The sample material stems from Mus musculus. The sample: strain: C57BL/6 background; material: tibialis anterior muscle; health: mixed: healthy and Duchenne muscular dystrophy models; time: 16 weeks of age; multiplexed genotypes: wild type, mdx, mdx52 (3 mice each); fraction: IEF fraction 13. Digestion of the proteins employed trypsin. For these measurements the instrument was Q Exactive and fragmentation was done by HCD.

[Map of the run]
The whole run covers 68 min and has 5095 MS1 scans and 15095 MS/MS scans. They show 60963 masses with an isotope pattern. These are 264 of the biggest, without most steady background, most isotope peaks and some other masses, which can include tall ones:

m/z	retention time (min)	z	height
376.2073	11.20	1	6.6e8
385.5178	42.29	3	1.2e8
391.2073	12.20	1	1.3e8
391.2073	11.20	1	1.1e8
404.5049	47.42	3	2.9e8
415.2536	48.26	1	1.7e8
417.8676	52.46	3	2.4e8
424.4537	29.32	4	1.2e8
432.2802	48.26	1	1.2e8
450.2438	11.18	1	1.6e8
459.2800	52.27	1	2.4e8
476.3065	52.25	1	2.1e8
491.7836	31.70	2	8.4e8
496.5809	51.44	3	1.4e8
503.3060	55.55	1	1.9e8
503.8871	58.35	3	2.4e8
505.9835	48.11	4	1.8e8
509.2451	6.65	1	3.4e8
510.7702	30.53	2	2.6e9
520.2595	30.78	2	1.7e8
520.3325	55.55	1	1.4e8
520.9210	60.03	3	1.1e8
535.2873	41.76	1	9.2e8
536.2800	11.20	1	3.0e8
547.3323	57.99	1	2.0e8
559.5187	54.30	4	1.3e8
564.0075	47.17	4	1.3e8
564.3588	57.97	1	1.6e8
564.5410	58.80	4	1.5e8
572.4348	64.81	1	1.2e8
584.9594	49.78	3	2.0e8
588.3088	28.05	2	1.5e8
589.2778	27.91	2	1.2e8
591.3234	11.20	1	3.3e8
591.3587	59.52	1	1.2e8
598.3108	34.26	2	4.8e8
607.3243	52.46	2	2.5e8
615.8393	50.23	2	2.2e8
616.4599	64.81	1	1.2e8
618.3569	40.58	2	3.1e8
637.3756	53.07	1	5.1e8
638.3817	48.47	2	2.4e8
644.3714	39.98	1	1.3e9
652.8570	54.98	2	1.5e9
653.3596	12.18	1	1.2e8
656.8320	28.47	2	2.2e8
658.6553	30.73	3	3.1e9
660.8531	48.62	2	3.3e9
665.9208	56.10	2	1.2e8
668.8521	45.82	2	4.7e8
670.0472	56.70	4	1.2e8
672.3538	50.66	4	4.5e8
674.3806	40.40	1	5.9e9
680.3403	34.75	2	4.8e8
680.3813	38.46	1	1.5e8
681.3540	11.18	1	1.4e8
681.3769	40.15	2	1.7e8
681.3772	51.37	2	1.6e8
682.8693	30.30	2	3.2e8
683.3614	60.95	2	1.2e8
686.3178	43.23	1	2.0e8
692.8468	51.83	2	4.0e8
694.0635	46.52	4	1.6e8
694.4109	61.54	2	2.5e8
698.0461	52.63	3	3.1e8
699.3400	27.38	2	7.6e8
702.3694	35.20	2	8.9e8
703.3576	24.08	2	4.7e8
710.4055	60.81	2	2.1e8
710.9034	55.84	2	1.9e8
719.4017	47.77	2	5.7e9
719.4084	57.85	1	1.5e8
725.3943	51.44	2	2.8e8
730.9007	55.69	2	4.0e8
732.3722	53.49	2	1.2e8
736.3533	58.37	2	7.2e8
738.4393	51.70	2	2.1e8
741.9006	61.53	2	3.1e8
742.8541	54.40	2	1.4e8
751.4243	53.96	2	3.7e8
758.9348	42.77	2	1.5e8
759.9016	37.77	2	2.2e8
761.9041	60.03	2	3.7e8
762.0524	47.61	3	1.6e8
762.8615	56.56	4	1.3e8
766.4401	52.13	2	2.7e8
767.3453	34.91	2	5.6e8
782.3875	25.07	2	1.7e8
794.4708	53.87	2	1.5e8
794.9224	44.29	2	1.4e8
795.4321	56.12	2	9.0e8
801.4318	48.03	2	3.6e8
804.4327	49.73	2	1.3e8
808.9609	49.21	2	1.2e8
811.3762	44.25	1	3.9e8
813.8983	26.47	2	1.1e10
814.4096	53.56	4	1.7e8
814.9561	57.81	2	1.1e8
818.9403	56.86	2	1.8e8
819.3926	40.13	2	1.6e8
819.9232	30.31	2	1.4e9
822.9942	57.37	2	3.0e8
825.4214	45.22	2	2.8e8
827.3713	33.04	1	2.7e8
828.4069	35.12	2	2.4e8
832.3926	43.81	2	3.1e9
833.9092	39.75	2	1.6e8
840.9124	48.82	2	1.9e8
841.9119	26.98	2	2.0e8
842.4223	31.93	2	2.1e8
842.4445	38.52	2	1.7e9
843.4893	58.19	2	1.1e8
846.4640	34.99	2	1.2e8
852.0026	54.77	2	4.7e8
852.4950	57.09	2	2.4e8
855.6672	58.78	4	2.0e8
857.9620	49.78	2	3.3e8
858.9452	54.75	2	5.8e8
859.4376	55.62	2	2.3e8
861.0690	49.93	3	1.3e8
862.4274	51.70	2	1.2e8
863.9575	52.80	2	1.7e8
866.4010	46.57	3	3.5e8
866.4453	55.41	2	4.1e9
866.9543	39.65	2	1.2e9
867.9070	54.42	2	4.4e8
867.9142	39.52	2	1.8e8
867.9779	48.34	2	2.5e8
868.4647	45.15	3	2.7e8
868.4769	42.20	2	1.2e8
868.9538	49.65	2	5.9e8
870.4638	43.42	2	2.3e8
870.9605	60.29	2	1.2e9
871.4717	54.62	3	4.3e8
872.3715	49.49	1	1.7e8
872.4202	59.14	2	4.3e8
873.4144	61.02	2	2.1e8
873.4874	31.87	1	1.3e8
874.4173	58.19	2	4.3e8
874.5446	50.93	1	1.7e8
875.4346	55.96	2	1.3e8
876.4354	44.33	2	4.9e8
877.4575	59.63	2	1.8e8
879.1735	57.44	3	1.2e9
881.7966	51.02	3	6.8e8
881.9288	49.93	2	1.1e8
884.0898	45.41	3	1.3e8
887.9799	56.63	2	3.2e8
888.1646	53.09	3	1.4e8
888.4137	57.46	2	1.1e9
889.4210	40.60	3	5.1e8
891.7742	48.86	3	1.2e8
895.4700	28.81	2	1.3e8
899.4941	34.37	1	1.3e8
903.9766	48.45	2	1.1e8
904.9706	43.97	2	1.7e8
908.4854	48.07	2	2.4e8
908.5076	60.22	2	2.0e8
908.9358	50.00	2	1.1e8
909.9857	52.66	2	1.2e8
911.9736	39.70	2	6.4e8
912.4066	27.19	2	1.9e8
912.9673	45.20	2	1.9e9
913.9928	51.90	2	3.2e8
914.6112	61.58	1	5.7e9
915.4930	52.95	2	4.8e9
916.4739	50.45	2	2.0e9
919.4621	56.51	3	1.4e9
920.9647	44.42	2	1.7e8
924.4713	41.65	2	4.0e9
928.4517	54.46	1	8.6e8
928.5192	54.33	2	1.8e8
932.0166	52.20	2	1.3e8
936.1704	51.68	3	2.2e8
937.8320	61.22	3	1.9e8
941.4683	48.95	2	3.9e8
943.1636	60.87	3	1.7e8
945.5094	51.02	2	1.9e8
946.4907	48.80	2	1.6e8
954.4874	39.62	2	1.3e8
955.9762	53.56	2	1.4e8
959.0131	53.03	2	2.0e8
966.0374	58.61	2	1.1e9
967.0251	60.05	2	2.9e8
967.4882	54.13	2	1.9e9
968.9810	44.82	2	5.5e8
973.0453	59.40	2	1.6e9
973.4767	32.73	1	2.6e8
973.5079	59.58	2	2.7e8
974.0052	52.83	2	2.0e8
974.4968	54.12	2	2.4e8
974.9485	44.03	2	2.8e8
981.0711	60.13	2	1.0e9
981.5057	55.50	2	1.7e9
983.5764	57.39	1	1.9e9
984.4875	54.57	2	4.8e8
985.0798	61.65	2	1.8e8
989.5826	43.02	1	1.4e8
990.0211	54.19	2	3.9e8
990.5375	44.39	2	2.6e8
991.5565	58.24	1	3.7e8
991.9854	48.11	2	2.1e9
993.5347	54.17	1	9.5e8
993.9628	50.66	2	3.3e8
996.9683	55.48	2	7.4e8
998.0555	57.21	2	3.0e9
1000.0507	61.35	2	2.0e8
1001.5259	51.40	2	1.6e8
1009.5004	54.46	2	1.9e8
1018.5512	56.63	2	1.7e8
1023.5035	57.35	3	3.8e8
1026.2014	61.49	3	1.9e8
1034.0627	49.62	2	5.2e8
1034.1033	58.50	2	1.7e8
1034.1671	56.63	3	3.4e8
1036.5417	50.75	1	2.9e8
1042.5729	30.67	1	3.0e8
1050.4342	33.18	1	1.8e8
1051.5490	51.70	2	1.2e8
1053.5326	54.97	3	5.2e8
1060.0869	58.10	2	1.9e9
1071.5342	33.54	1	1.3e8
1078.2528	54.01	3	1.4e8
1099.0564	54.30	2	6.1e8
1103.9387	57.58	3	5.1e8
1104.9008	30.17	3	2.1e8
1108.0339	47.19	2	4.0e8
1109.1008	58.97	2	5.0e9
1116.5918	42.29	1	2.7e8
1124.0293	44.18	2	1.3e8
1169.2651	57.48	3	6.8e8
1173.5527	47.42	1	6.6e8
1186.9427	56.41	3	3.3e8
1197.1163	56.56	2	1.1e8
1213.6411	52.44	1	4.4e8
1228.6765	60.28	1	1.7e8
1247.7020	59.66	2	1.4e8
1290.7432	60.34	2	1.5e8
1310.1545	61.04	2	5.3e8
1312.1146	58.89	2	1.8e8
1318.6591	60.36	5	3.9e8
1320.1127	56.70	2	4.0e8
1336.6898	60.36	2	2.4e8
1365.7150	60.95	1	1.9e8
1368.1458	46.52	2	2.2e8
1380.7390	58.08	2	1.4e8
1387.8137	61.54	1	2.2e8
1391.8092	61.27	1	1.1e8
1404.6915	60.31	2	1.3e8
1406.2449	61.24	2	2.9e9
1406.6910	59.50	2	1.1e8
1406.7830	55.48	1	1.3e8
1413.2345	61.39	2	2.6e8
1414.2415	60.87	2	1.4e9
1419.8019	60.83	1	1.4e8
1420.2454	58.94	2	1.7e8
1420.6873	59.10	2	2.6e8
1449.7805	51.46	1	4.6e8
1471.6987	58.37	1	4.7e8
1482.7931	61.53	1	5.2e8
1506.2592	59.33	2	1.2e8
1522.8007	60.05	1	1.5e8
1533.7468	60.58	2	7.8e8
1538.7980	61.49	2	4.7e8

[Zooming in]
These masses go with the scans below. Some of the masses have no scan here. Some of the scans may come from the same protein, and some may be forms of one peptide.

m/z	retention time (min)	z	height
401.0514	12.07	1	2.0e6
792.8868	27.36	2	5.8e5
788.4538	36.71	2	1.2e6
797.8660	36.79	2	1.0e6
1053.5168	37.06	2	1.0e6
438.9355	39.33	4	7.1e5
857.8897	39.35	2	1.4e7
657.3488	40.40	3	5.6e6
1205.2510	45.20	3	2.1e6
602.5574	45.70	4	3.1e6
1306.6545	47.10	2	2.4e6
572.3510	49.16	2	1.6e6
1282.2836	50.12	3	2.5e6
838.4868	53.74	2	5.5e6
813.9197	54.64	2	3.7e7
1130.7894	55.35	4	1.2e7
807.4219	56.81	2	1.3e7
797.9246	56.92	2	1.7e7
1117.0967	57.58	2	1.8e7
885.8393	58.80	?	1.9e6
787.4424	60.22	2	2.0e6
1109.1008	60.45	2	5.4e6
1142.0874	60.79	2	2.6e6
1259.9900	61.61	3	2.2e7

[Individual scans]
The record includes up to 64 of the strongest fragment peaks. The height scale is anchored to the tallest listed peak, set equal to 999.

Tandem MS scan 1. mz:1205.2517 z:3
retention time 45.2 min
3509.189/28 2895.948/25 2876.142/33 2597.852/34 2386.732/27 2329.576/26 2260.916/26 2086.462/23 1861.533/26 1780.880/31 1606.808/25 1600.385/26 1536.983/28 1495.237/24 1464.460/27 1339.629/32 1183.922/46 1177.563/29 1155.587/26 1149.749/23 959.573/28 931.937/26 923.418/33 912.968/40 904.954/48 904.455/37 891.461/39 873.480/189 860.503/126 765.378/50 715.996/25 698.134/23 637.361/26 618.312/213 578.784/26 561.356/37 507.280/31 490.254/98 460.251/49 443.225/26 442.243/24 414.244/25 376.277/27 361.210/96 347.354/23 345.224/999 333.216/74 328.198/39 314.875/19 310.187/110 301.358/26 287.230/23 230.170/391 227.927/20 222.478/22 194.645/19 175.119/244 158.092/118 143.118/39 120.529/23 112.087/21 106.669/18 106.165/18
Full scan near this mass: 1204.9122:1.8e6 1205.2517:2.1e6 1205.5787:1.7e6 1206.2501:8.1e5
Assignments: y1 at 175.119; y3 at 345.224; y4 at 460.251; y8 at 873.480; b1 at 361.210; b2 at 490.254; b3 at 618.312; b4 at 765.378; y1-NH3 at 158.092; y3-NH3 at 328.198; y4-H2O at 442.243; y4-NH3 at 443.225; a1 at 333.216; R-NH3 immonium at 112.087; tag ion at 230.170
Ranked matches:
#1 [TMT6plex]-MEQFTAQNEEEK[TMT6plex]TGGM[Oxidation]AGGGPDALQTDGLR via the M+1 peak (confidence 75%)
#2 [TMT6plex]-MEQFTAQNEEEK[TMT6plex]TGGMAGGGP[Oxidation]DALQTDGLR via the M+1 peak (confidence 15%)
The site of the modification is ambiguous.

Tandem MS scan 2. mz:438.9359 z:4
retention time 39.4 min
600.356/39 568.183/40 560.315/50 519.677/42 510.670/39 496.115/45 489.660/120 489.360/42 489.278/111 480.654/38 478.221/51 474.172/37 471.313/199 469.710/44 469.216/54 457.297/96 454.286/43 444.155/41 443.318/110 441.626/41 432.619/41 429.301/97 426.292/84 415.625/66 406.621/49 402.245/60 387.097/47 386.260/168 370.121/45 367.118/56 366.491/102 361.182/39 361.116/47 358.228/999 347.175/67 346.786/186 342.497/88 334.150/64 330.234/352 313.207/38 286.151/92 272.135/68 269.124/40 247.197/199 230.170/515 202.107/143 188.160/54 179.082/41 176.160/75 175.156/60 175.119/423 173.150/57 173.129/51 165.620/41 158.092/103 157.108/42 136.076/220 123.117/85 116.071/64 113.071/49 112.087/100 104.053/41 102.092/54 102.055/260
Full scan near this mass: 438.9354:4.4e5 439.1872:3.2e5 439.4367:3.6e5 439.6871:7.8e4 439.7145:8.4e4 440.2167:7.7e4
Assignments: none
Ranked matches: no confident match

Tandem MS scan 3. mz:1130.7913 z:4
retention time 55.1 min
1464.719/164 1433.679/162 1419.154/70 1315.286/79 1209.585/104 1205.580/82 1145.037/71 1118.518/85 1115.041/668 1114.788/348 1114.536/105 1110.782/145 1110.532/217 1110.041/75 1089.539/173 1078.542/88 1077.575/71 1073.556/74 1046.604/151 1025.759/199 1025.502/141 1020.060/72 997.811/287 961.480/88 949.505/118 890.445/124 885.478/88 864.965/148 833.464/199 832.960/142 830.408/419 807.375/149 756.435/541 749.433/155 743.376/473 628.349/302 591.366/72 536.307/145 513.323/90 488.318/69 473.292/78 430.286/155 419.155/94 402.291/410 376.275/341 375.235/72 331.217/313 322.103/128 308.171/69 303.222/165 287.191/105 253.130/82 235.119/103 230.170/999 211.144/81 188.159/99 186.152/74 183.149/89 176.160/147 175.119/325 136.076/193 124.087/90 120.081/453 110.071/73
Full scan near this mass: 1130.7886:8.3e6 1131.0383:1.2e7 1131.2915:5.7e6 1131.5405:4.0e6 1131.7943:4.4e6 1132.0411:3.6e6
Assignments: y1 at 175.119; y3 at 375.235; y4 at 488.318; y7 at 756.435; y8 at 885.478; y10 at 1073.556; b1 at 331.217; b2 at 430.286; b5 at 807.375; b3-CH4SO at 513.323; b4-CH4SO at 628.349; b5-CH4SO at 743.376; b6-CH4SO at 890.445; b7-CH4SO at 961.480; a1 at 303.222; a2 at 402.291; F immonium at 120.081; tag ion at 230.170
Ranked matches:
#1 [TMT6plex]-TVM[Oxidation]DDFAQ[Deamidated]FLDTC[Carbamidomethyl]C[Carbamidomethyl]K[TMT6plex]AADK[TMT6plex]DTC[Carbamidomethyl]FSTEGPNLVTR via the M+2 peak (confidence 50%)
#2 [TMT6plex]-TVM[Oxidation]DDFAQFLDTC[Carbamidomethyl]C[Carbamidomethyl]K[TMT6plex]AADK[TMT6plex]DTC[Carbamidomethyl]FSTEGPNLVTR via the M+3 peak (confidence 40%)
The extra dalton could be deamidation or an isotope peak.

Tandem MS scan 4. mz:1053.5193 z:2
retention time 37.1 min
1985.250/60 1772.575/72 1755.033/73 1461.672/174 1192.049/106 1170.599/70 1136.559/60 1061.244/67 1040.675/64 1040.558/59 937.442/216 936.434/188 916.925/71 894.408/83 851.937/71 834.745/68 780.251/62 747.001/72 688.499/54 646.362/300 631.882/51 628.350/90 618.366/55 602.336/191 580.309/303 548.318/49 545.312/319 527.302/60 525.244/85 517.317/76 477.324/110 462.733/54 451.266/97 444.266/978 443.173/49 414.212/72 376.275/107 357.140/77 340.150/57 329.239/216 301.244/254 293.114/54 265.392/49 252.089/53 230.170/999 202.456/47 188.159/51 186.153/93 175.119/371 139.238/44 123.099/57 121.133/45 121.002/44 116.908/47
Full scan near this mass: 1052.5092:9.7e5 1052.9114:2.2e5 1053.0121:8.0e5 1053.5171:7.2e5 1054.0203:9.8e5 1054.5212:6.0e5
Assignments: y1 at 175.119; y3 at 451.266; y4 at 580.309; y8 at 936.434; b1 at 329.239; b2 at 444.266; b3 at 545.312; b4 at 646.362; b9 at 1170.599; b3-H2O at 527.302; b4-H2O at 628.350; a1 at 301.244; a3 at 517.317; a4 at 618.366; internal-EY at 293.114; internal-PGSD at 357.140; internal-PGNQQ at 525.244; tag ion at 230.170; y8 iso1 at 937.442
Ranked matches:
#1 [TMT6plex]-VDTTPGNQQPGSDEYLR (confidence 99%)

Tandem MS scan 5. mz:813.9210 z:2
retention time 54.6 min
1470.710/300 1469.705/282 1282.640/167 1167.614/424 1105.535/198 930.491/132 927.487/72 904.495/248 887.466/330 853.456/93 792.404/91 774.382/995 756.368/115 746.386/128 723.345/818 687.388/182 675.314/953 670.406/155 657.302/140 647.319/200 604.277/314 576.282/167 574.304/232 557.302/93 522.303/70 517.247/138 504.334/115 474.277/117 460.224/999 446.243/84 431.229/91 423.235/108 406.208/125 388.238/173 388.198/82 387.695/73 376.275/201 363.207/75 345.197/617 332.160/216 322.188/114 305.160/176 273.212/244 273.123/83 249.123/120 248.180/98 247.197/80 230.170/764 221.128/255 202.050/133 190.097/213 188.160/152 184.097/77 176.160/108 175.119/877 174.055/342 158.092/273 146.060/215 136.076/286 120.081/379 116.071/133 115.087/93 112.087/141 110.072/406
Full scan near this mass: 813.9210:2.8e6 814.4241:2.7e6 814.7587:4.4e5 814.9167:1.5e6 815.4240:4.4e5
Assignments: y1 at 175.119; y2 at 322.188; y3 at 423.235; y4 at 522.303; y6 at 853.456; y10 at 1167.614; y11 at 1282.640; b1 at 345.197; b2 at 460.224; b3 at 517.247; b4 at 604.277; b5 at 675.314; b6 at 774.382; b7 at 887.466; b8 at 1105.535; y1-NH3 at 158.092; y2-NH3 at 305.160; y3-NH3 at 406.208; y5-NH3 at 723.345; b5-H2O at 657.302; b6-H2O at 756.368; a4 at 576.282; a5 at 647.319; a6 at 746.386; internal-TF-CO at 221.128; internal-TF at 249.123; internal-IW[Dioxidation] at 332.160; internal-VIW[Dioxidation] at 431.229; R-NH3 immonium at 112.087; F immonium at 120.081; tag ion at 230.170
Ranked matches:
#1 [TMT6plex]-DDGSAVIW[Dioxidation]VTFR (confidence 90%)

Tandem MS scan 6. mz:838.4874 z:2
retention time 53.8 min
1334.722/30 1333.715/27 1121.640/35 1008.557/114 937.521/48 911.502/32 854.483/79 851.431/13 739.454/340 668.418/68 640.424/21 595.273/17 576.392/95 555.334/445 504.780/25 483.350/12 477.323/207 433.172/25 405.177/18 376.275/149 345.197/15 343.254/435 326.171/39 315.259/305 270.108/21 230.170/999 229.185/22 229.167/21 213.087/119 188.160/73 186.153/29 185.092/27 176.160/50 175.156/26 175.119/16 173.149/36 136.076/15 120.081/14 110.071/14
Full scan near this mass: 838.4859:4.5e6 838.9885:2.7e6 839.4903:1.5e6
Assignments: y1 at 376.275; y2 at 477.323; y3 at 576.392; y4 at 739.454; y5 at 854.483; y6 at 911.502; y7 at 1008.557; y7++ at 504.780; y8 at 1121.640; y10 at 1333.715; b1 at 343.254; b3 at 555.334; b4 at 668.418; b7 at 937.521; a1 at 315.259; a4 at 640.424; internal-PD-CO at 185.092; internal-PD at 213.087; internal-PGN[Deamidated] at 270.108; internal-PDL at 326.171; internal-PGN[Deamidated]Y at 433.172; internal-PDLPGN[Deamidated] at 595.273; Y immonium at 136.076; tag ion at 230.170; y10 iso1 at 1334.722
Ranked matches:
#1 [TMT6plex]-LPDLPGN[Deamidated]YVTK[TMT6plex] (confidence 99%)

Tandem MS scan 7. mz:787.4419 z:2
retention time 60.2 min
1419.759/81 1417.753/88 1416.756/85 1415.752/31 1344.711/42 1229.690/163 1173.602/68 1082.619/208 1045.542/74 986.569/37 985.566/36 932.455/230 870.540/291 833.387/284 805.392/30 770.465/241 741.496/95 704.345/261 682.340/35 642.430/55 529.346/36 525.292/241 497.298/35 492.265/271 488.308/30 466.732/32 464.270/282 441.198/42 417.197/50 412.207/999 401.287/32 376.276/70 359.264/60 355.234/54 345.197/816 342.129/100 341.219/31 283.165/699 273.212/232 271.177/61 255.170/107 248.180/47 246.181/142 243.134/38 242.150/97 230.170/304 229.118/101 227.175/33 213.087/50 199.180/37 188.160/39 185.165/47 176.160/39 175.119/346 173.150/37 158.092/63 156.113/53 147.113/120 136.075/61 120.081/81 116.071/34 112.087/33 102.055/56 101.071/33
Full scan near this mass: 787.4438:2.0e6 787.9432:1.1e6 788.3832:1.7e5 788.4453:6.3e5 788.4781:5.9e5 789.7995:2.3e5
Assignments: y1 at 175.119; y3 at 401.287; y4 at 529.346; y5 at 642.430; y6 at 741.496; y7 at 870.540; y8 at 985.566; y9 at 1082.619; y10 at 1229.690; b1 at 345.197; b2 at 492.265; b4 at 704.345; b5 at 833.387; b6 at 932.455; b7 at 1045.542; b8 at 1173.602; y1-NH3 at 158.092; y2-NH3 at 271.177; a2 at 464.270; a5 at 805.392; internal-LI-CO at 199.180; internal-PD at 213.087; internal-LI at 227.175; internal-EV at 229.118; internal-LQ at 242.150; internal-VLQ at 341.219; internal-PDE at 342.129; internal-LQL at 355.234; internal-PDEV at 441.198; internal-PDEVLQ at 682.340; Q immonium at 101.071; E immonium at 102.055; R-NH3 immonium at 112.087; F immonium at 120.081; tag ion at 230.170; y8 iso1 at 986.569
Ranked matches:
#1 [TMT6plex]-DFPDEVLQLIR (confidence 99%)

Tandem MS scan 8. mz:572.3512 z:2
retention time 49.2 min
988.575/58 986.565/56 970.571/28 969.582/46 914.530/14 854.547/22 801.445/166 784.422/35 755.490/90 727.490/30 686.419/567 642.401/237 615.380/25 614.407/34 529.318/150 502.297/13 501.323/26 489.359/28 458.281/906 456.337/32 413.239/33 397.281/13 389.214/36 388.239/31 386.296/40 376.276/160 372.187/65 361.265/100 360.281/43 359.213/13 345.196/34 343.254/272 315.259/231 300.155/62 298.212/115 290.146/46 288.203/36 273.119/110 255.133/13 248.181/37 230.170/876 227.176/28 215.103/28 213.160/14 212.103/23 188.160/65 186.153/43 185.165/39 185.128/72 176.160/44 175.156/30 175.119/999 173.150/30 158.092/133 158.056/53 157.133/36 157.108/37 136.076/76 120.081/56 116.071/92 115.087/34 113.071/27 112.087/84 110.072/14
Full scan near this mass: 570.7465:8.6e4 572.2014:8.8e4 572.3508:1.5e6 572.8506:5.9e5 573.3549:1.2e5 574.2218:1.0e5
Assignments: y1 at 175.119; y2 at 290.146; y4 at 502.297; y5 at 615.380; y6 at 686.419; y7 at 801.445; b1 at 343.254; b2 at 458.281; b3 at 529.318; b4 at 642.401; b6 at 854.547; b7 at 969.582; y1-H2O at 157.108; y1-NH3 at 158.092; y2-NH3 at 273.119; y7-NH3 at 784.422; a1 at 315.259; a3 at 501.323; a4 at 614.407; internal-AL-CO at 157.133; internal-AL at 185.128; internal-LV-CO at 185.165; internal-LV at 213.160; internal-DAL at 300.155; internal-ALVL at 397.281; R-NH3 immonium at 112.087; tag ion at 230.170
Ranked matches:
#1 [TMT6plex]-LDALVLDR (confidence 60%)
#2 [TMT6plex]-LDALLVDR (confidence 40%)
These differ by one swap of neighbours.

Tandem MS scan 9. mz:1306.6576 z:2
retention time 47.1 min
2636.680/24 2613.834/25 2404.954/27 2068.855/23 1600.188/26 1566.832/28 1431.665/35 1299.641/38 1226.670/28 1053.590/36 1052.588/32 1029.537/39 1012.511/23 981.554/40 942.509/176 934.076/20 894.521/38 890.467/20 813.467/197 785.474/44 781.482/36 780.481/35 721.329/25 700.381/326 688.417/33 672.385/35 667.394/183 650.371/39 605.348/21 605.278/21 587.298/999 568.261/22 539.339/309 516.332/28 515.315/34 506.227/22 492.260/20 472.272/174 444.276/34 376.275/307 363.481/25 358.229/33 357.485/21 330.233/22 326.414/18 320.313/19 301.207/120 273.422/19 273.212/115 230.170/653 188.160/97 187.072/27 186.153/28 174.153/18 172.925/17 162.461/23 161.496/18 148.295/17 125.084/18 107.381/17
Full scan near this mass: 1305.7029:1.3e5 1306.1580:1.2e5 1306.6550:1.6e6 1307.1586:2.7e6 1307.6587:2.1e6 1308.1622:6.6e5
Assignments: y1 at 376.275; y2 at 539.339; y3 at 667.394; y4 at 780.481; y5 at 894.521; y6 at 981.554; y7 at 1052.588; b1 at 301.207; b2 at 358.229; b3 at 472.272; b4 at 587.298; b5 at 700.381; b6 at 813.467; b7 at 942.509; b8 at 1029.537; y3-NH3 at 650.371; b8-NH3 at 1012.511; a1 at 273.212; a2 at 330.233; a3 at 444.276; a5 at 672.385; a6 at 785.474; internal-EG at 187.072; tag ion at 230.170; y7 iso1 at 1053.590
Ranked matches:
#1 [TMT6plex]-AGNDLIESSEGEEASNLQYK[TMT6plex] (confidence 99%)

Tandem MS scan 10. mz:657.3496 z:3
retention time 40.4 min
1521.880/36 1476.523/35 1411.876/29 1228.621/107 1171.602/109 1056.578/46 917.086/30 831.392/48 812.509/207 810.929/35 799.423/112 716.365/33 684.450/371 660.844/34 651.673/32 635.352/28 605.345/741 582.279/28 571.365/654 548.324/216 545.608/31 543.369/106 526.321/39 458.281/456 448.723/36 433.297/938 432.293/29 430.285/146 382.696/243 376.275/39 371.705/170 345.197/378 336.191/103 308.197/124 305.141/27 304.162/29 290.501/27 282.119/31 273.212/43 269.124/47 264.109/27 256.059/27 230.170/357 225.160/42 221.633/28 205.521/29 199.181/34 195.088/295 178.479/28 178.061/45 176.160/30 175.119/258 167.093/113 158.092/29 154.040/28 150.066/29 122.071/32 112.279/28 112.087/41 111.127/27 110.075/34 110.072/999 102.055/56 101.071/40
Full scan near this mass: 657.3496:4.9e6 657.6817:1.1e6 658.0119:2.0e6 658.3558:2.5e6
Assignments: y1 at 376.275; y2 at 433.297; y3 at 548.324; y4 at 605.345; y5++ at 371.705; y6 at 799.423; b1 at 345.197; b2 at 458.281; b3 at 571.365; b4 at 684.450; b5 at 812.509; b7 at 1056.578; b8 at 1171.602; b9 at 1228.621; y7-H2O++ at 448.723; a2 at 430.285; a3 at 543.369; precursor-NH3+++ at 651.673; internal-GH-CO at 167.093; internal-GH at 195.088; Q immonium at 101.071; E immonium at 102.055; H immonium at 110.072; tag ion at 230.170
Ranked matches:
#1 [TMT6plex]-DLLLQEDDGHGDGK[TMT6plex] (confidence 90%)

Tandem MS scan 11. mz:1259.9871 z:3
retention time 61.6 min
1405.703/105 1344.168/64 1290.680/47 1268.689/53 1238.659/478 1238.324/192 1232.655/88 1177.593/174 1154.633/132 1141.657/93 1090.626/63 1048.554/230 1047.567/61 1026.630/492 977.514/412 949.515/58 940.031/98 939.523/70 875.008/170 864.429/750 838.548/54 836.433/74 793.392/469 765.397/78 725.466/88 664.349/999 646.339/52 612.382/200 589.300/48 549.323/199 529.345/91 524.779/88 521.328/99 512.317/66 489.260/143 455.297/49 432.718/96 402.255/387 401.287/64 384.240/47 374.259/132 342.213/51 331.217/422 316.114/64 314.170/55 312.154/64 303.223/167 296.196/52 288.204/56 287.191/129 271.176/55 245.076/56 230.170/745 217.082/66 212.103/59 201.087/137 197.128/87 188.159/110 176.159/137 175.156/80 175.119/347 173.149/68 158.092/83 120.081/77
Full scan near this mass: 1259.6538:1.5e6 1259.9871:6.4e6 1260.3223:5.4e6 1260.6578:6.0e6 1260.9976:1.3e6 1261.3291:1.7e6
Assignments: y1 at 175.119; y2 at 288.204; y3 at 401.287; y4 at 529.345; y9 at 1090.626; b1 at 331.217; b2 at 402.255; b3 at 549.323; b4 at 664.349; b5 at 793.392; b6 at 864.429; b7 at 977.514; b8 at 1048.554; b9 at 1177.593; b10 at 1290.680; b11 at 1405.703; b20++ at 1344.168; y1-NH3 at 158.092; y2-NH3 at 271.176; y4-NH3 at 512.317; y5-CH4SO at 612.382; y6-CH4SO at 725.466; y7-CH4SO at 838.548; y9-CH4SO at 1026.630; y10-CH4SO at 1141.657; b2-H2O at 384.240; b4-H2O at 646.339; a1 at 303.223; a2 at 374.259; a3 at 521.328; a5 at 765.397; a6 at 836.433; a7 at 949.515; precursor-CH4SO+++ at 1238.324; internal-EA at 201.087; internal-DT at 217.082; internal-DE at 245.076; internal-EAI at 314.170; internal-DEA at 316.114; F immonium at 120.081; tag ion at 230.170; precursor-CH4SO+++ iso1 at 1238.659
Ranked matches:
#1 [TMT6plex]-TAFDEAIAELDTLSEESYK[TMT6plex]DSTLIM[Oxidation]QLLR via the M+1 peak (confidence 99%)

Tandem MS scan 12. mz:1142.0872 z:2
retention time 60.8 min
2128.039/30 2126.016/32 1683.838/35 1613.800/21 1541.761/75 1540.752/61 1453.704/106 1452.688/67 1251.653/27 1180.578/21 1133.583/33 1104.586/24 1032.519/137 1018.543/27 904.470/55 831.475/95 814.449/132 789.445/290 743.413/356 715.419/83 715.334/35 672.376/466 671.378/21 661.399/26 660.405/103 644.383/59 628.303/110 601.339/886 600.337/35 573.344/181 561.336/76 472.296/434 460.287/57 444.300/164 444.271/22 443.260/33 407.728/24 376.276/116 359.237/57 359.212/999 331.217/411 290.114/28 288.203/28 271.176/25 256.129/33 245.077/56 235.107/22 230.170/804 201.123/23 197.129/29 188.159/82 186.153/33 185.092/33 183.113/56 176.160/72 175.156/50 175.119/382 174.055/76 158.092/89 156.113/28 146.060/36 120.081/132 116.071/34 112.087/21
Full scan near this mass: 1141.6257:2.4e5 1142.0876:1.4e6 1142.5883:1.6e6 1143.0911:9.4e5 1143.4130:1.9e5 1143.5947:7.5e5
Assignments: y1 at 175.119; y2 at 288.203; y3 at 359.237; y4 at 460.287; y5 at 561.336; y6 at 660.405; y7 at 789.445; y8 at 904.470; y10 at 1104.586; y11 at 1251.653; y13 at 1540.752; b1 at 359.212; b2 at 472.296; b3 at 601.339; b4 at 672.376; b5 at 743.413; b6 at 814.449; b7 at 1032.519; y1-NH3 at 158.092; y2-NH3 at 271.176; y4-NH3 at 443.260; y12-NH3 at 1452.688; a1 at 331.217; a2 at 444.300; a3 at 573.344; a4 at 644.383; a5 at 715.419; precursor-NH3++ at 1133.583; internal-SL-H2O at 183.113; internal-SL at 201.123; internal-FS at 235.107; internal-DE at 245.077; internal-AW[Dioxidation] at 290.114; R-NH3 immonium at 112.087; F immonium at 120.081; tag ion at 230.170; y13 iso1 at 1541.761
Ranked matches:
#1 [TMT6plex]-ELEAAAW[Dioxidation]FSLDEVTTALR (confidence 90%)

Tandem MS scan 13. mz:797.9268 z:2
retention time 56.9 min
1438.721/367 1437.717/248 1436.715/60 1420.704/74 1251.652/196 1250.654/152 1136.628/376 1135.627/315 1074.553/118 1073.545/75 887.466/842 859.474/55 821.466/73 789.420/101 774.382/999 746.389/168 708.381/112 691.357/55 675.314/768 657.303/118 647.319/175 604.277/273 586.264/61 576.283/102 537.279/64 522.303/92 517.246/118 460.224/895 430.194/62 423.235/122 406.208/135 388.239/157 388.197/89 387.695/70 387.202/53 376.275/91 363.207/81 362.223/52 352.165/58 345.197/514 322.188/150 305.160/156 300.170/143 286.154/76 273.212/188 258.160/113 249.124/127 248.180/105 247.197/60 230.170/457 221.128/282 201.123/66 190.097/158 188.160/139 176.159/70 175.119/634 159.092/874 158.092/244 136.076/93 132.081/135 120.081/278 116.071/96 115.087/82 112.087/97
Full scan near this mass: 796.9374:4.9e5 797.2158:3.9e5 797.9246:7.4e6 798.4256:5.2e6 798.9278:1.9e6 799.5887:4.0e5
Relative to scan 5, this peptide measures about 31.99 Da lighter. Shared peaks include that scan's b4, b5, b6, b7, y1, y2, y3 and y4. Shifted by that mass: scan 5's b8 to 1073.545, y6 to 821.466, y10 to 1135.627, y11 to 1250.654.
Assignments: y1 at 175.119; y2 at 322.188; y3 at 423.235; y4 at 522.303; y5 at 708.381; y6 at 821.466; y10 at 1135.627; y11 at 1250.654; b1 at 345.197; b2 at 460.224; b3 at 517.246; b4 at 604.277; b5 at 675.314; b6 at 774.382; b7 at 887.466; b8 at 1073.545; y1-NH3 at 158.092; y2-NH3 at 305.160; y3-NH3 at 406.208; y5-NH3 at 691.357; b4-H2O at 586.264; b5-H2O at 657.303; a4 at 576.283; a5 at 647.319; a6 at 746.389; a7 at 859.474; internal-VT at 201.123; internal-TF-CO at 221.128; internal-TF at 249.124; internal-WV-CO at 258.160; internal-WV at 286.154; internal-IW at 300.170; internal-WVT at 387.202; R-NH3 immonium at 112.087; F immonium at 120.081; W immonium at 159.092; tag ion at 230.170; y10 iso1 at 1136.628; y11 iso1 at 1251.652
Ranked matches:
#1 [TMT6plex]-DDGSAVIWVTFR (confidence 99%)

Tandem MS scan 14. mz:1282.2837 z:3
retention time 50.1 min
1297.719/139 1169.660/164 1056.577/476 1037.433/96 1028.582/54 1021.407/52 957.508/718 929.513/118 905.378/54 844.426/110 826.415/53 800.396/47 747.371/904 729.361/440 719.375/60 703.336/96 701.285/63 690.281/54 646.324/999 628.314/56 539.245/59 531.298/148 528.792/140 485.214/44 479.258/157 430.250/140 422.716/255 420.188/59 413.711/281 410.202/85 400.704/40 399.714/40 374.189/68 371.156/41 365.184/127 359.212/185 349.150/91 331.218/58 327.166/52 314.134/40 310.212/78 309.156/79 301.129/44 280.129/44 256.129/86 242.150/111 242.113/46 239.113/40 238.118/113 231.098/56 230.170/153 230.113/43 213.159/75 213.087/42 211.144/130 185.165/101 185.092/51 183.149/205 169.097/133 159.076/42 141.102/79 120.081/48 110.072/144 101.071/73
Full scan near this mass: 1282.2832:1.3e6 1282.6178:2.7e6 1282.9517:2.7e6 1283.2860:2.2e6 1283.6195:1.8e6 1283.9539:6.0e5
Assignments: y2 at 280.129; y6 at 690.281; y9 at 1037.433; b1 at 359.212; b2 at 430.250; b3 at 531.298; b4 at 646.324; b5 at 747.371; b6 at 844.426; b7 at 957.508; b8 at 1056.577; b9 at 1169.660; b10 at 1297.719; b4-H2O at 628.314; b5-H2O at 729.361; b6-H2O at 826.415; a1 at 331.218; a5 at 719.375; a7 at 929.513; a8 at 1028.582; internal-PA-CO at 141.102; internal-AS at 159.076; internal-PA at 169.097; internal-PI-CO at 183.149; internal-PS at 185.092; internal-IV-CO at 185.165; internal-PI at 211.144; internal-TE-H2O at 213.087; internal-IV at 213.159; internal-TQ at 230.113; internal-TE at 231.098; internal-PAS-H2O at 238.118; internal-HT at 239.113; internal-IQ at 242.150; internal-PAS at 256.129; internal-YH at 301.129; internal-PIV at 310.212; internal-DTP at 314.134; internal-PASA at 327.166; internal-HPSY at 485.214; internal-PSYHTD at 701.285; Q immonium at 101.071; H immonium at 110.072; F immonium at 120.081; tag ion at 230.170
Ranked matches:
#1 [TMT6plex]-EATDTPIVIQPASATETTQLTADSHPSYHTDGFN (confidence 90%)

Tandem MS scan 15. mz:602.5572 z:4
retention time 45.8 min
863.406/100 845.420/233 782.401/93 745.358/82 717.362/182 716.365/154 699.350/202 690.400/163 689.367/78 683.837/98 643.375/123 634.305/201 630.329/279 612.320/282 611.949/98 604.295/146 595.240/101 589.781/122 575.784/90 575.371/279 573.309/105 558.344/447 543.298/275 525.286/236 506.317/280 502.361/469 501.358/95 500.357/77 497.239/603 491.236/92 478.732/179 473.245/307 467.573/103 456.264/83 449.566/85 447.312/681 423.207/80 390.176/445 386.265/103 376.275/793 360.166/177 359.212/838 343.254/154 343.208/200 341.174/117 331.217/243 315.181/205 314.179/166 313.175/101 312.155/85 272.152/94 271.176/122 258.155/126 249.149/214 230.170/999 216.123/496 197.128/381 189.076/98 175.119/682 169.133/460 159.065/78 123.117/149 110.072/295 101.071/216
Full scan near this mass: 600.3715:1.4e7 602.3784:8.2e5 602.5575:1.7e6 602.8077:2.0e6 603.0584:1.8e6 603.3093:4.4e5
Assignments: y1 at 376.275; y2 at 447.312; y3 at 575.371; y4 at 690.400; y6++ at 478.732; y9++ at 634.305; y10++ at 683.837; b1 at 359.212; b2 at 456.264; b3 at 543.298; b4 at 630.329; b5 at 717.362; b6 at 845.420; y3-NH3 at 558.344; b3-H2O at 525.286; b4-H2O at 612.320; b5-H2O at 699.350; a1 at 331.217; a5 at 689.367; internal-PVD at 312.155; Q immonium at 101.071; tag ion at 230.170
Ranked matches:
#1 [TMT6plex]-EPSSSQPVVPVDVEDQAK[TMT6plex] with a calcium ion in place of two protons (+37.947 Da) (unlocalised) (confidence 90%)

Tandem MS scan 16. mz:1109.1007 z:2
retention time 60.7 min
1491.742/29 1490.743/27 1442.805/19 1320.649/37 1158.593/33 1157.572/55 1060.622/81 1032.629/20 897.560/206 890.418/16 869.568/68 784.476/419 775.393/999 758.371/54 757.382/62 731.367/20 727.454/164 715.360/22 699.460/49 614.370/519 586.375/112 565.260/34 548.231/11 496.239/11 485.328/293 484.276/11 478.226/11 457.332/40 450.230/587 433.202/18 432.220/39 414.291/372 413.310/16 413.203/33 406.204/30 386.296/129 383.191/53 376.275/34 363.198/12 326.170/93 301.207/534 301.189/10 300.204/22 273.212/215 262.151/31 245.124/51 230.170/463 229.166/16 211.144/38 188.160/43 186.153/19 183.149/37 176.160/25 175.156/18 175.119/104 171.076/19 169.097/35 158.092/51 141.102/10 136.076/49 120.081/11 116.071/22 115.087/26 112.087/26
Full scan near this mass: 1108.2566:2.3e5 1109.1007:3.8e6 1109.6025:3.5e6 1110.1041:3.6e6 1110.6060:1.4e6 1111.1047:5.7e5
Assignments: y1 at 175.119; y2 at 262.151; y3 at 363.198; y4 at 450.230; y5 at 565.260; y7 at 775.393; y8 at 890.418; y11 at 1157.572; y12 at 1320.649; y14 at 1490.743; b1 at 301.207; b2 at 414.291; b3 at 485.328; b4 at 614.370; b5 at 727.454; b6 at 784.476; b7 at 897.560; b8 at 1060.622; b12 at 1442.805; y1-NH3 at 158.092; y2-NH3 at 245.124; y4-H2O at 432.220; y4-NH3 at 433.202; y5-NH3 at 548.231; y7-H2O at 757.382; y7-NH3 at 758.371; a1 at 273.212; a2 at 386.296; a3 at 457.332; a4 at 586.375; a5 at 699.460; a7 at 869.568; a8 at 1032.629; internal-PA-CO at 141.102; internal-PA at 169.097; internal-PL-CO at 183.149; internal-PL at 211.144; internal-DPL at 326.170; internal-PAVD at 383.191; internal-PLDS at 413.203; R-NH3 immonium at 112.087; Y immonium at 136.076; tag ion at 230.170; y14 iso1 at 1491.742
Ranked matches:
#1 [TMT6plex]-AIAELGIYPAVDPLDSTSR (confidence 99%)

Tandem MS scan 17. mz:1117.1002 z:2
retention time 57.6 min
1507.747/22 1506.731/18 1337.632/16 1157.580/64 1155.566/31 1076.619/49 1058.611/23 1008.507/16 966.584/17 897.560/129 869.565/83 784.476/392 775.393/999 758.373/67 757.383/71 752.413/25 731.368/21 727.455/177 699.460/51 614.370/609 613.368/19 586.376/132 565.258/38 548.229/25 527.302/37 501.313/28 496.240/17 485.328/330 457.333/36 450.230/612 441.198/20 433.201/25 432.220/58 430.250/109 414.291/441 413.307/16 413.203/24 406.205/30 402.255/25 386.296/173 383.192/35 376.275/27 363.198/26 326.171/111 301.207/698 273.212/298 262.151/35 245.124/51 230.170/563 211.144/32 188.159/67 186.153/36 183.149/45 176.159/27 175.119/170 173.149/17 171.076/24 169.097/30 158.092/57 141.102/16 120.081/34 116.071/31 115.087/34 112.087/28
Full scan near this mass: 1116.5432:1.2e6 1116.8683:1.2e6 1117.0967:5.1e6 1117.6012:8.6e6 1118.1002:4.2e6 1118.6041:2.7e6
Assignments: none
Ranked matches: none found

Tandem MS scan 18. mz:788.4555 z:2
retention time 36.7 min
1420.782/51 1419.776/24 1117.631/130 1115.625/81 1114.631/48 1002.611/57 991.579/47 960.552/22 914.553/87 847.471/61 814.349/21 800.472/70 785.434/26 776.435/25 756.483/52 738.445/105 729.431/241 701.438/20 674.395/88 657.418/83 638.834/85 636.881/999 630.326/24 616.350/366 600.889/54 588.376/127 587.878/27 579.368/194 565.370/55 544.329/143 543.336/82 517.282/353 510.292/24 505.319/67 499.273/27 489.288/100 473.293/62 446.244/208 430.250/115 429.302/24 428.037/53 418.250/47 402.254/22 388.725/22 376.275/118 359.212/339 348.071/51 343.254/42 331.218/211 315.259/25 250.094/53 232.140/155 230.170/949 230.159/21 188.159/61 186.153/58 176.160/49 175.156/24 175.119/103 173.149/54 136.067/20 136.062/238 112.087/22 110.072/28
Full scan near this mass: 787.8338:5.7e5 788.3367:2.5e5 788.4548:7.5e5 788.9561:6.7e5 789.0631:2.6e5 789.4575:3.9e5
Assignments: y1 at 376.275; y4 at 776.435; y5 at 847.471; y6 at 960.552; b1 at 359.212; b2 at 446.244; b3 at 517.282; b4 at 616.350; b5 at 729.431; b6 at 800.472; b3-H2O at 499.273; a1 at 331.218; a2 at 418.250; a3 at 489.288; a5 at 701.438; tag ion at 230.170
Ranked matches:
#1 [TMT6plex]-ESAVIAK[Succinyl]DGK[TMT6plex] (confidence 80%)
#2 something else (confidence 20%)

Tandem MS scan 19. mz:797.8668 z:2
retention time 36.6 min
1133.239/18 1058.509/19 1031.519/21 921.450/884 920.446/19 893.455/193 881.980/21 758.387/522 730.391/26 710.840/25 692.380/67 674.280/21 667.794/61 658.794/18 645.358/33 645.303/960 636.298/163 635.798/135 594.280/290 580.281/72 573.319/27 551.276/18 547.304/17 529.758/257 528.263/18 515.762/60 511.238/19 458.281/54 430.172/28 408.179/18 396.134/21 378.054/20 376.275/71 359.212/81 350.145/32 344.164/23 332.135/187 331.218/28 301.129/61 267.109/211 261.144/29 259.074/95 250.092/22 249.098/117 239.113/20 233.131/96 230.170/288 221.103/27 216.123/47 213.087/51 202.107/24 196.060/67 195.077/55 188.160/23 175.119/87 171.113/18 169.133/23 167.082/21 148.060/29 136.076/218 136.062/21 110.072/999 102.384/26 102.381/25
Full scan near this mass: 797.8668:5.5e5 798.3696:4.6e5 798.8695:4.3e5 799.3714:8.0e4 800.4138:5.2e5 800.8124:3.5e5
Assignments: y1 at 148.060; y2 at 261.144; y3 at 408.179; y5 at 674.280; b1 at 359.212; b4 at 645.303; b5 at 758.387; b6 at 921.450; b7 at 1058.509; b7++ at 529.758; b8++ at 594.280; b9++ at 667.794; b9-H2O++ at 658.794; a1 at 331.218; a5 at 730.391; a6 at 893.455; internal-HE-CO at 239.113; internal-HE-H2O at 249.098; internal-HE at 267.109; internal-YH at 301.129; internal-YHE at 430.172; H immonium at 110.072; Y immonium at 136.076; tag ion at 230.170
Ranked matches:
#1 [TMT6plex]-EGNDLYHEM[Oxidation]IE (confidence 99%)

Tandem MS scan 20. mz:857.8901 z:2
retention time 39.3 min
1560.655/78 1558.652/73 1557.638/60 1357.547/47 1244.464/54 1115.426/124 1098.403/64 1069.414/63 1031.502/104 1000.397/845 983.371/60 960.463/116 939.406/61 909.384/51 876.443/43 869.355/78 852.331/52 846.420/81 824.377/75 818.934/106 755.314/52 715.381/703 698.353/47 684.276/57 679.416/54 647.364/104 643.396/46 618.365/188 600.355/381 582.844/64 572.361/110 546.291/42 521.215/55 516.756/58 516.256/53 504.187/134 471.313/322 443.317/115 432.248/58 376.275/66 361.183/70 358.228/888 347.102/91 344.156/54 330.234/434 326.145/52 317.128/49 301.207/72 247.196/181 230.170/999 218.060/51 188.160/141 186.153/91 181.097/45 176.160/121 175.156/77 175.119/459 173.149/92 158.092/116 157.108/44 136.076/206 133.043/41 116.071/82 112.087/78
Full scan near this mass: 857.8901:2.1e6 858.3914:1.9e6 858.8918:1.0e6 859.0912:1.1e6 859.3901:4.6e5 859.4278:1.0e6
Assignments: y1 at 175.119; y3 at 361.183; y4 at 521.215; y5 at 684.276; y6 at 755.314; y7 at 869.355; y8 at 1000.397; y9 at 1115.426; y10 at 1244.464; y11 at 1357.547; b1 at 358.228; b2 at 471.313; b3 at 600.355; b4 at 715.381; b5 at 846.420; b6 at 960.463; b7 at 1031.502; y1-H2O at 157.108; y1-NH3 at 158.092; y3-NH3 at 344.156; y4-NH3 at 504.187; y7-NH3 at 852.331; y8-NH3 at 983.371; y9-NH3 at 1098.403; b4-NH3 at 698.353; a1 at 330.234; a2 at 443.317; a3 at 572.361; internal-C[Carbamidomethyl]G at 218.060; internal-MNA at 317.128; internal-C[Carbamidomethyl]GE at 347.102; R-NH3 immonium at 112.087; C(cam) immonium at 133.043; Y immonium at 136.076; tag ion at 230.170
Ranked matches:
#1 [TMT6plex]-QLEDMNAYC[Carbamidomethyl]GER (confidence 99%)

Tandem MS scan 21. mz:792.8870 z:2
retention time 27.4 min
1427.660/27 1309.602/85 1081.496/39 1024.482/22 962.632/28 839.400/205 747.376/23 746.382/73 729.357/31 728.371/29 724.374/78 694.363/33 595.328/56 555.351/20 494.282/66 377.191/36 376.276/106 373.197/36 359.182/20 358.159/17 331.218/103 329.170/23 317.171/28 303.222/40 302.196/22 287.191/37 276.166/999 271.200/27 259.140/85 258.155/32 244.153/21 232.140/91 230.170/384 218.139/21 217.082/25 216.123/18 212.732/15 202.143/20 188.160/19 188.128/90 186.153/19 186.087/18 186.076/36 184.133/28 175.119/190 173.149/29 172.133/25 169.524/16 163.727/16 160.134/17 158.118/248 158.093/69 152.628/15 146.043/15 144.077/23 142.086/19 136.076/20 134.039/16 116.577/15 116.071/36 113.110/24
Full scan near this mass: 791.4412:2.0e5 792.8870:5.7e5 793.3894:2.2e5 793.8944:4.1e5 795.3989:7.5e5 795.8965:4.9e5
Assignments: y1 at 175.119; y2 at 276.166; y7 at 746.382; b1 at 331.218; b2 at 494.282; b3 at 595.328; b4 at 724.374; b5 at 839.400; b7 at 1024.482; b8 at 1081.496; b10 at 1309.602; y1-NH3 at 158.093; y2-H2O at 258.155; y2-NH3 at 259.140; y7-H2O at 728.371; y7-NH3 at 729.357; a1 at 303.222; internal-QG at 186.087; internal-DT at 217.082; Y immonium at 136.076; tag ion at 230.170
Ranked matches:
#1 [TMT6plex]-TYTEDQGGIDTR (confidence 99%)

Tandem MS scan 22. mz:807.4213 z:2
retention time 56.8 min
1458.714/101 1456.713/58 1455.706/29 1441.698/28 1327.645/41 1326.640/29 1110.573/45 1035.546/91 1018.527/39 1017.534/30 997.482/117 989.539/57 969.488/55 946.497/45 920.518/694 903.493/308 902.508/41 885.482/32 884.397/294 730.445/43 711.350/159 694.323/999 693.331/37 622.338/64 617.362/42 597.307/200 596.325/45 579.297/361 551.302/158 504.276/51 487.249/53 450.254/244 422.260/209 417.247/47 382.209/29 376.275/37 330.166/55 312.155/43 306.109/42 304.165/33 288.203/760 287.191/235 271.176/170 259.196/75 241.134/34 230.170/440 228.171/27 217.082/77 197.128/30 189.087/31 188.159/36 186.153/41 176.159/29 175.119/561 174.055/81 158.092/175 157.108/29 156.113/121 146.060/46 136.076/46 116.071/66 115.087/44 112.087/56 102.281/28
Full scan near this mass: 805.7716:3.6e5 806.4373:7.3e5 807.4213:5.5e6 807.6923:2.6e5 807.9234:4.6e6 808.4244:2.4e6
Assignments: y1 at 175.119; y2 at 288.203; y3 at 417.247; y4 at 504.276; y5 at 617.362; y6 at 730.445; y7 at 920.518; y8 at 1035.546; y10 at 1327.645; b1 at 287.191; b2 at 450.254; b3 at 579.297; b4 at 694.323; b5 at 884.397; b6 at 997.482; b7 at 1110.573; b9 at 1326.640; y1-H2O at 157.108; y1-NH3 at 158.092; y2-NH3 at 271.176; y4-NH3 at 487.249; y7-H2O at 902.508; y7-NH3 at 903.493; y8-H2O at 1017.534; y8-NH3 at 1018.527; a1 at 259.196; a2 at 422.260; a3 at 551.302; a6 at 969.488; internal-SE-CO at 189.087; internal-SE at 217.082; internal-W[Trp->Kynurenin]L at 304.165; internal-DW[Trp->Kynurenin] at 306.109; internal-LSE-H2O at 312.155; internal-LSE at 330.166; R-NH3 immonium at 112.087; Y immonium at 136.076; tag ion at 230.170
Ranked matches:
#1 [TMT6plex]-GYEDW[Trp->Kynurenin]LLSEIR (confidence 90%)

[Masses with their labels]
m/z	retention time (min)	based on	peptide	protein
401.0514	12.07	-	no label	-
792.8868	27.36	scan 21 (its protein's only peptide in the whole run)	[TMT6plex]-TYTEDQGGIDTR	Prrc2b (rests on one peptide)
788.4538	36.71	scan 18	[TMT6plex]-ESAVIAK[Succinyl]DGK[TMT6plex] (uncertain)	Mybpc1, if the peptide is right
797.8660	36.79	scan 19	[TMT6plex]-EGNDLYHEM[Oxidation]IE	Atp5f1b
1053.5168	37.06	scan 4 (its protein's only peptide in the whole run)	[TMT6plex]-VDTTPGNQQPGSDEYLR	Spata2 (rests on one peptide)
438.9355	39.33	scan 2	no label	-
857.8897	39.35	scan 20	[TMT6plex]-QLEDMNAYC[Carbamidomethyl]GER	Mybpc1
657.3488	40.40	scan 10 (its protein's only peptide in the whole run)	[TMT6plex]-DLLLQEDDGHGDGK[TMT6plex]	Ccdc88c (rests on one peptide)
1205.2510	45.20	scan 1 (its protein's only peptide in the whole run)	[TMT6plex]-MEQFTAQNEEEK[TMT6plex]TGGM[Oxidation]AGGGPDALQTDGLR via the M+1 peak (site uncertain)	Synpo2 (rests on one peptide)
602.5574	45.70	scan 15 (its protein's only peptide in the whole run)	[TMT6plex]-EPSSSQPVVPVDVEDQAK[TMT6plex] with a calcium ion in place of two protons (+37.947 Da); the site is not settled	Pbxip1 (rests on one peptide)
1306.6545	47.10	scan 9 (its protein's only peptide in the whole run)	[TMT6plex]-AGNDLIESSEGEEASNLQYK[TMT6plex]	Dst (rests on one peptide)
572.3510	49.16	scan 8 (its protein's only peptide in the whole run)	[TMT6plex]-LDALVLDR (uncertain)	Trpm1 (or a close relative), if the peptide is right (rests on one peptide)
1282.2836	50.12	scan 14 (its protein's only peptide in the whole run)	[TMT6plex]-EATDTPIVIQPASATETTQLTADSHPSYHTDGFN	Dnajc5 (rests on one peptide)
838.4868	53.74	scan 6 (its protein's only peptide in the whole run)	[TMT6plex]-LPDLPGN[Deamidated]YVTK[TMT6plex]	Pzp (rests on one peptide)
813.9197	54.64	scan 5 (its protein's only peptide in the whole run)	[TMT6plex]-DDGSAVIW[Dioxidation]VTFR	Cotl1 (rests on one peptide)
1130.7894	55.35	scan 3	[TMT6plex]-TVM[Oxidation]DDFAQ[Deamidated]FLDTC[Carbamidomethyl]C[Carbamidomethyl]K[TMT6plex]AADK[TMT6plex]DTC[Carbamidomethyl]FSTEGPNLVTR via the M+2 peak (uncertain)	Alb
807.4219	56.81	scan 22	[TMT6plex]-GYEDW[Trp->Kynurenin]LLSEIR	Actn3
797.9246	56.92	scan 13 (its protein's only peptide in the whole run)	[TMT6plex]-DDGSAVIWVTFR	Cotl1 (rests on one peptide)
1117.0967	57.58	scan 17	no label	-
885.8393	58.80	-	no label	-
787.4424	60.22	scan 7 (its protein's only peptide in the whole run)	[TMT6plex]-DFPDEVLQLIR	Cdk5rap1 (rests on one peptide)
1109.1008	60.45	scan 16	[TMT6plex]-AIAELGIYPAVDPLDSTSR	Atp5f1b
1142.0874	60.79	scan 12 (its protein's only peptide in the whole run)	[TMT6plex]-ELEAAAW[Dioxidation]FSLDEVTTALR	Nudt13 (rests on one peptide)
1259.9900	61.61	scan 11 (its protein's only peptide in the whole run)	[TMT6plex]-TAFDEAIAELDTLSEESYK[TMT6plex]DSTLIM[Oxidation]QLLR via the M+1 peak	Ywhaz (rests on one peptide)

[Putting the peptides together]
- Scans 16 and 19: 2 peptides of ATP synthase F(1) complex catalytic subunit beta, mitochondrial (Atp5f1b, P56480). These scans cover residues 242-252 and 388-406 of its 529 residues.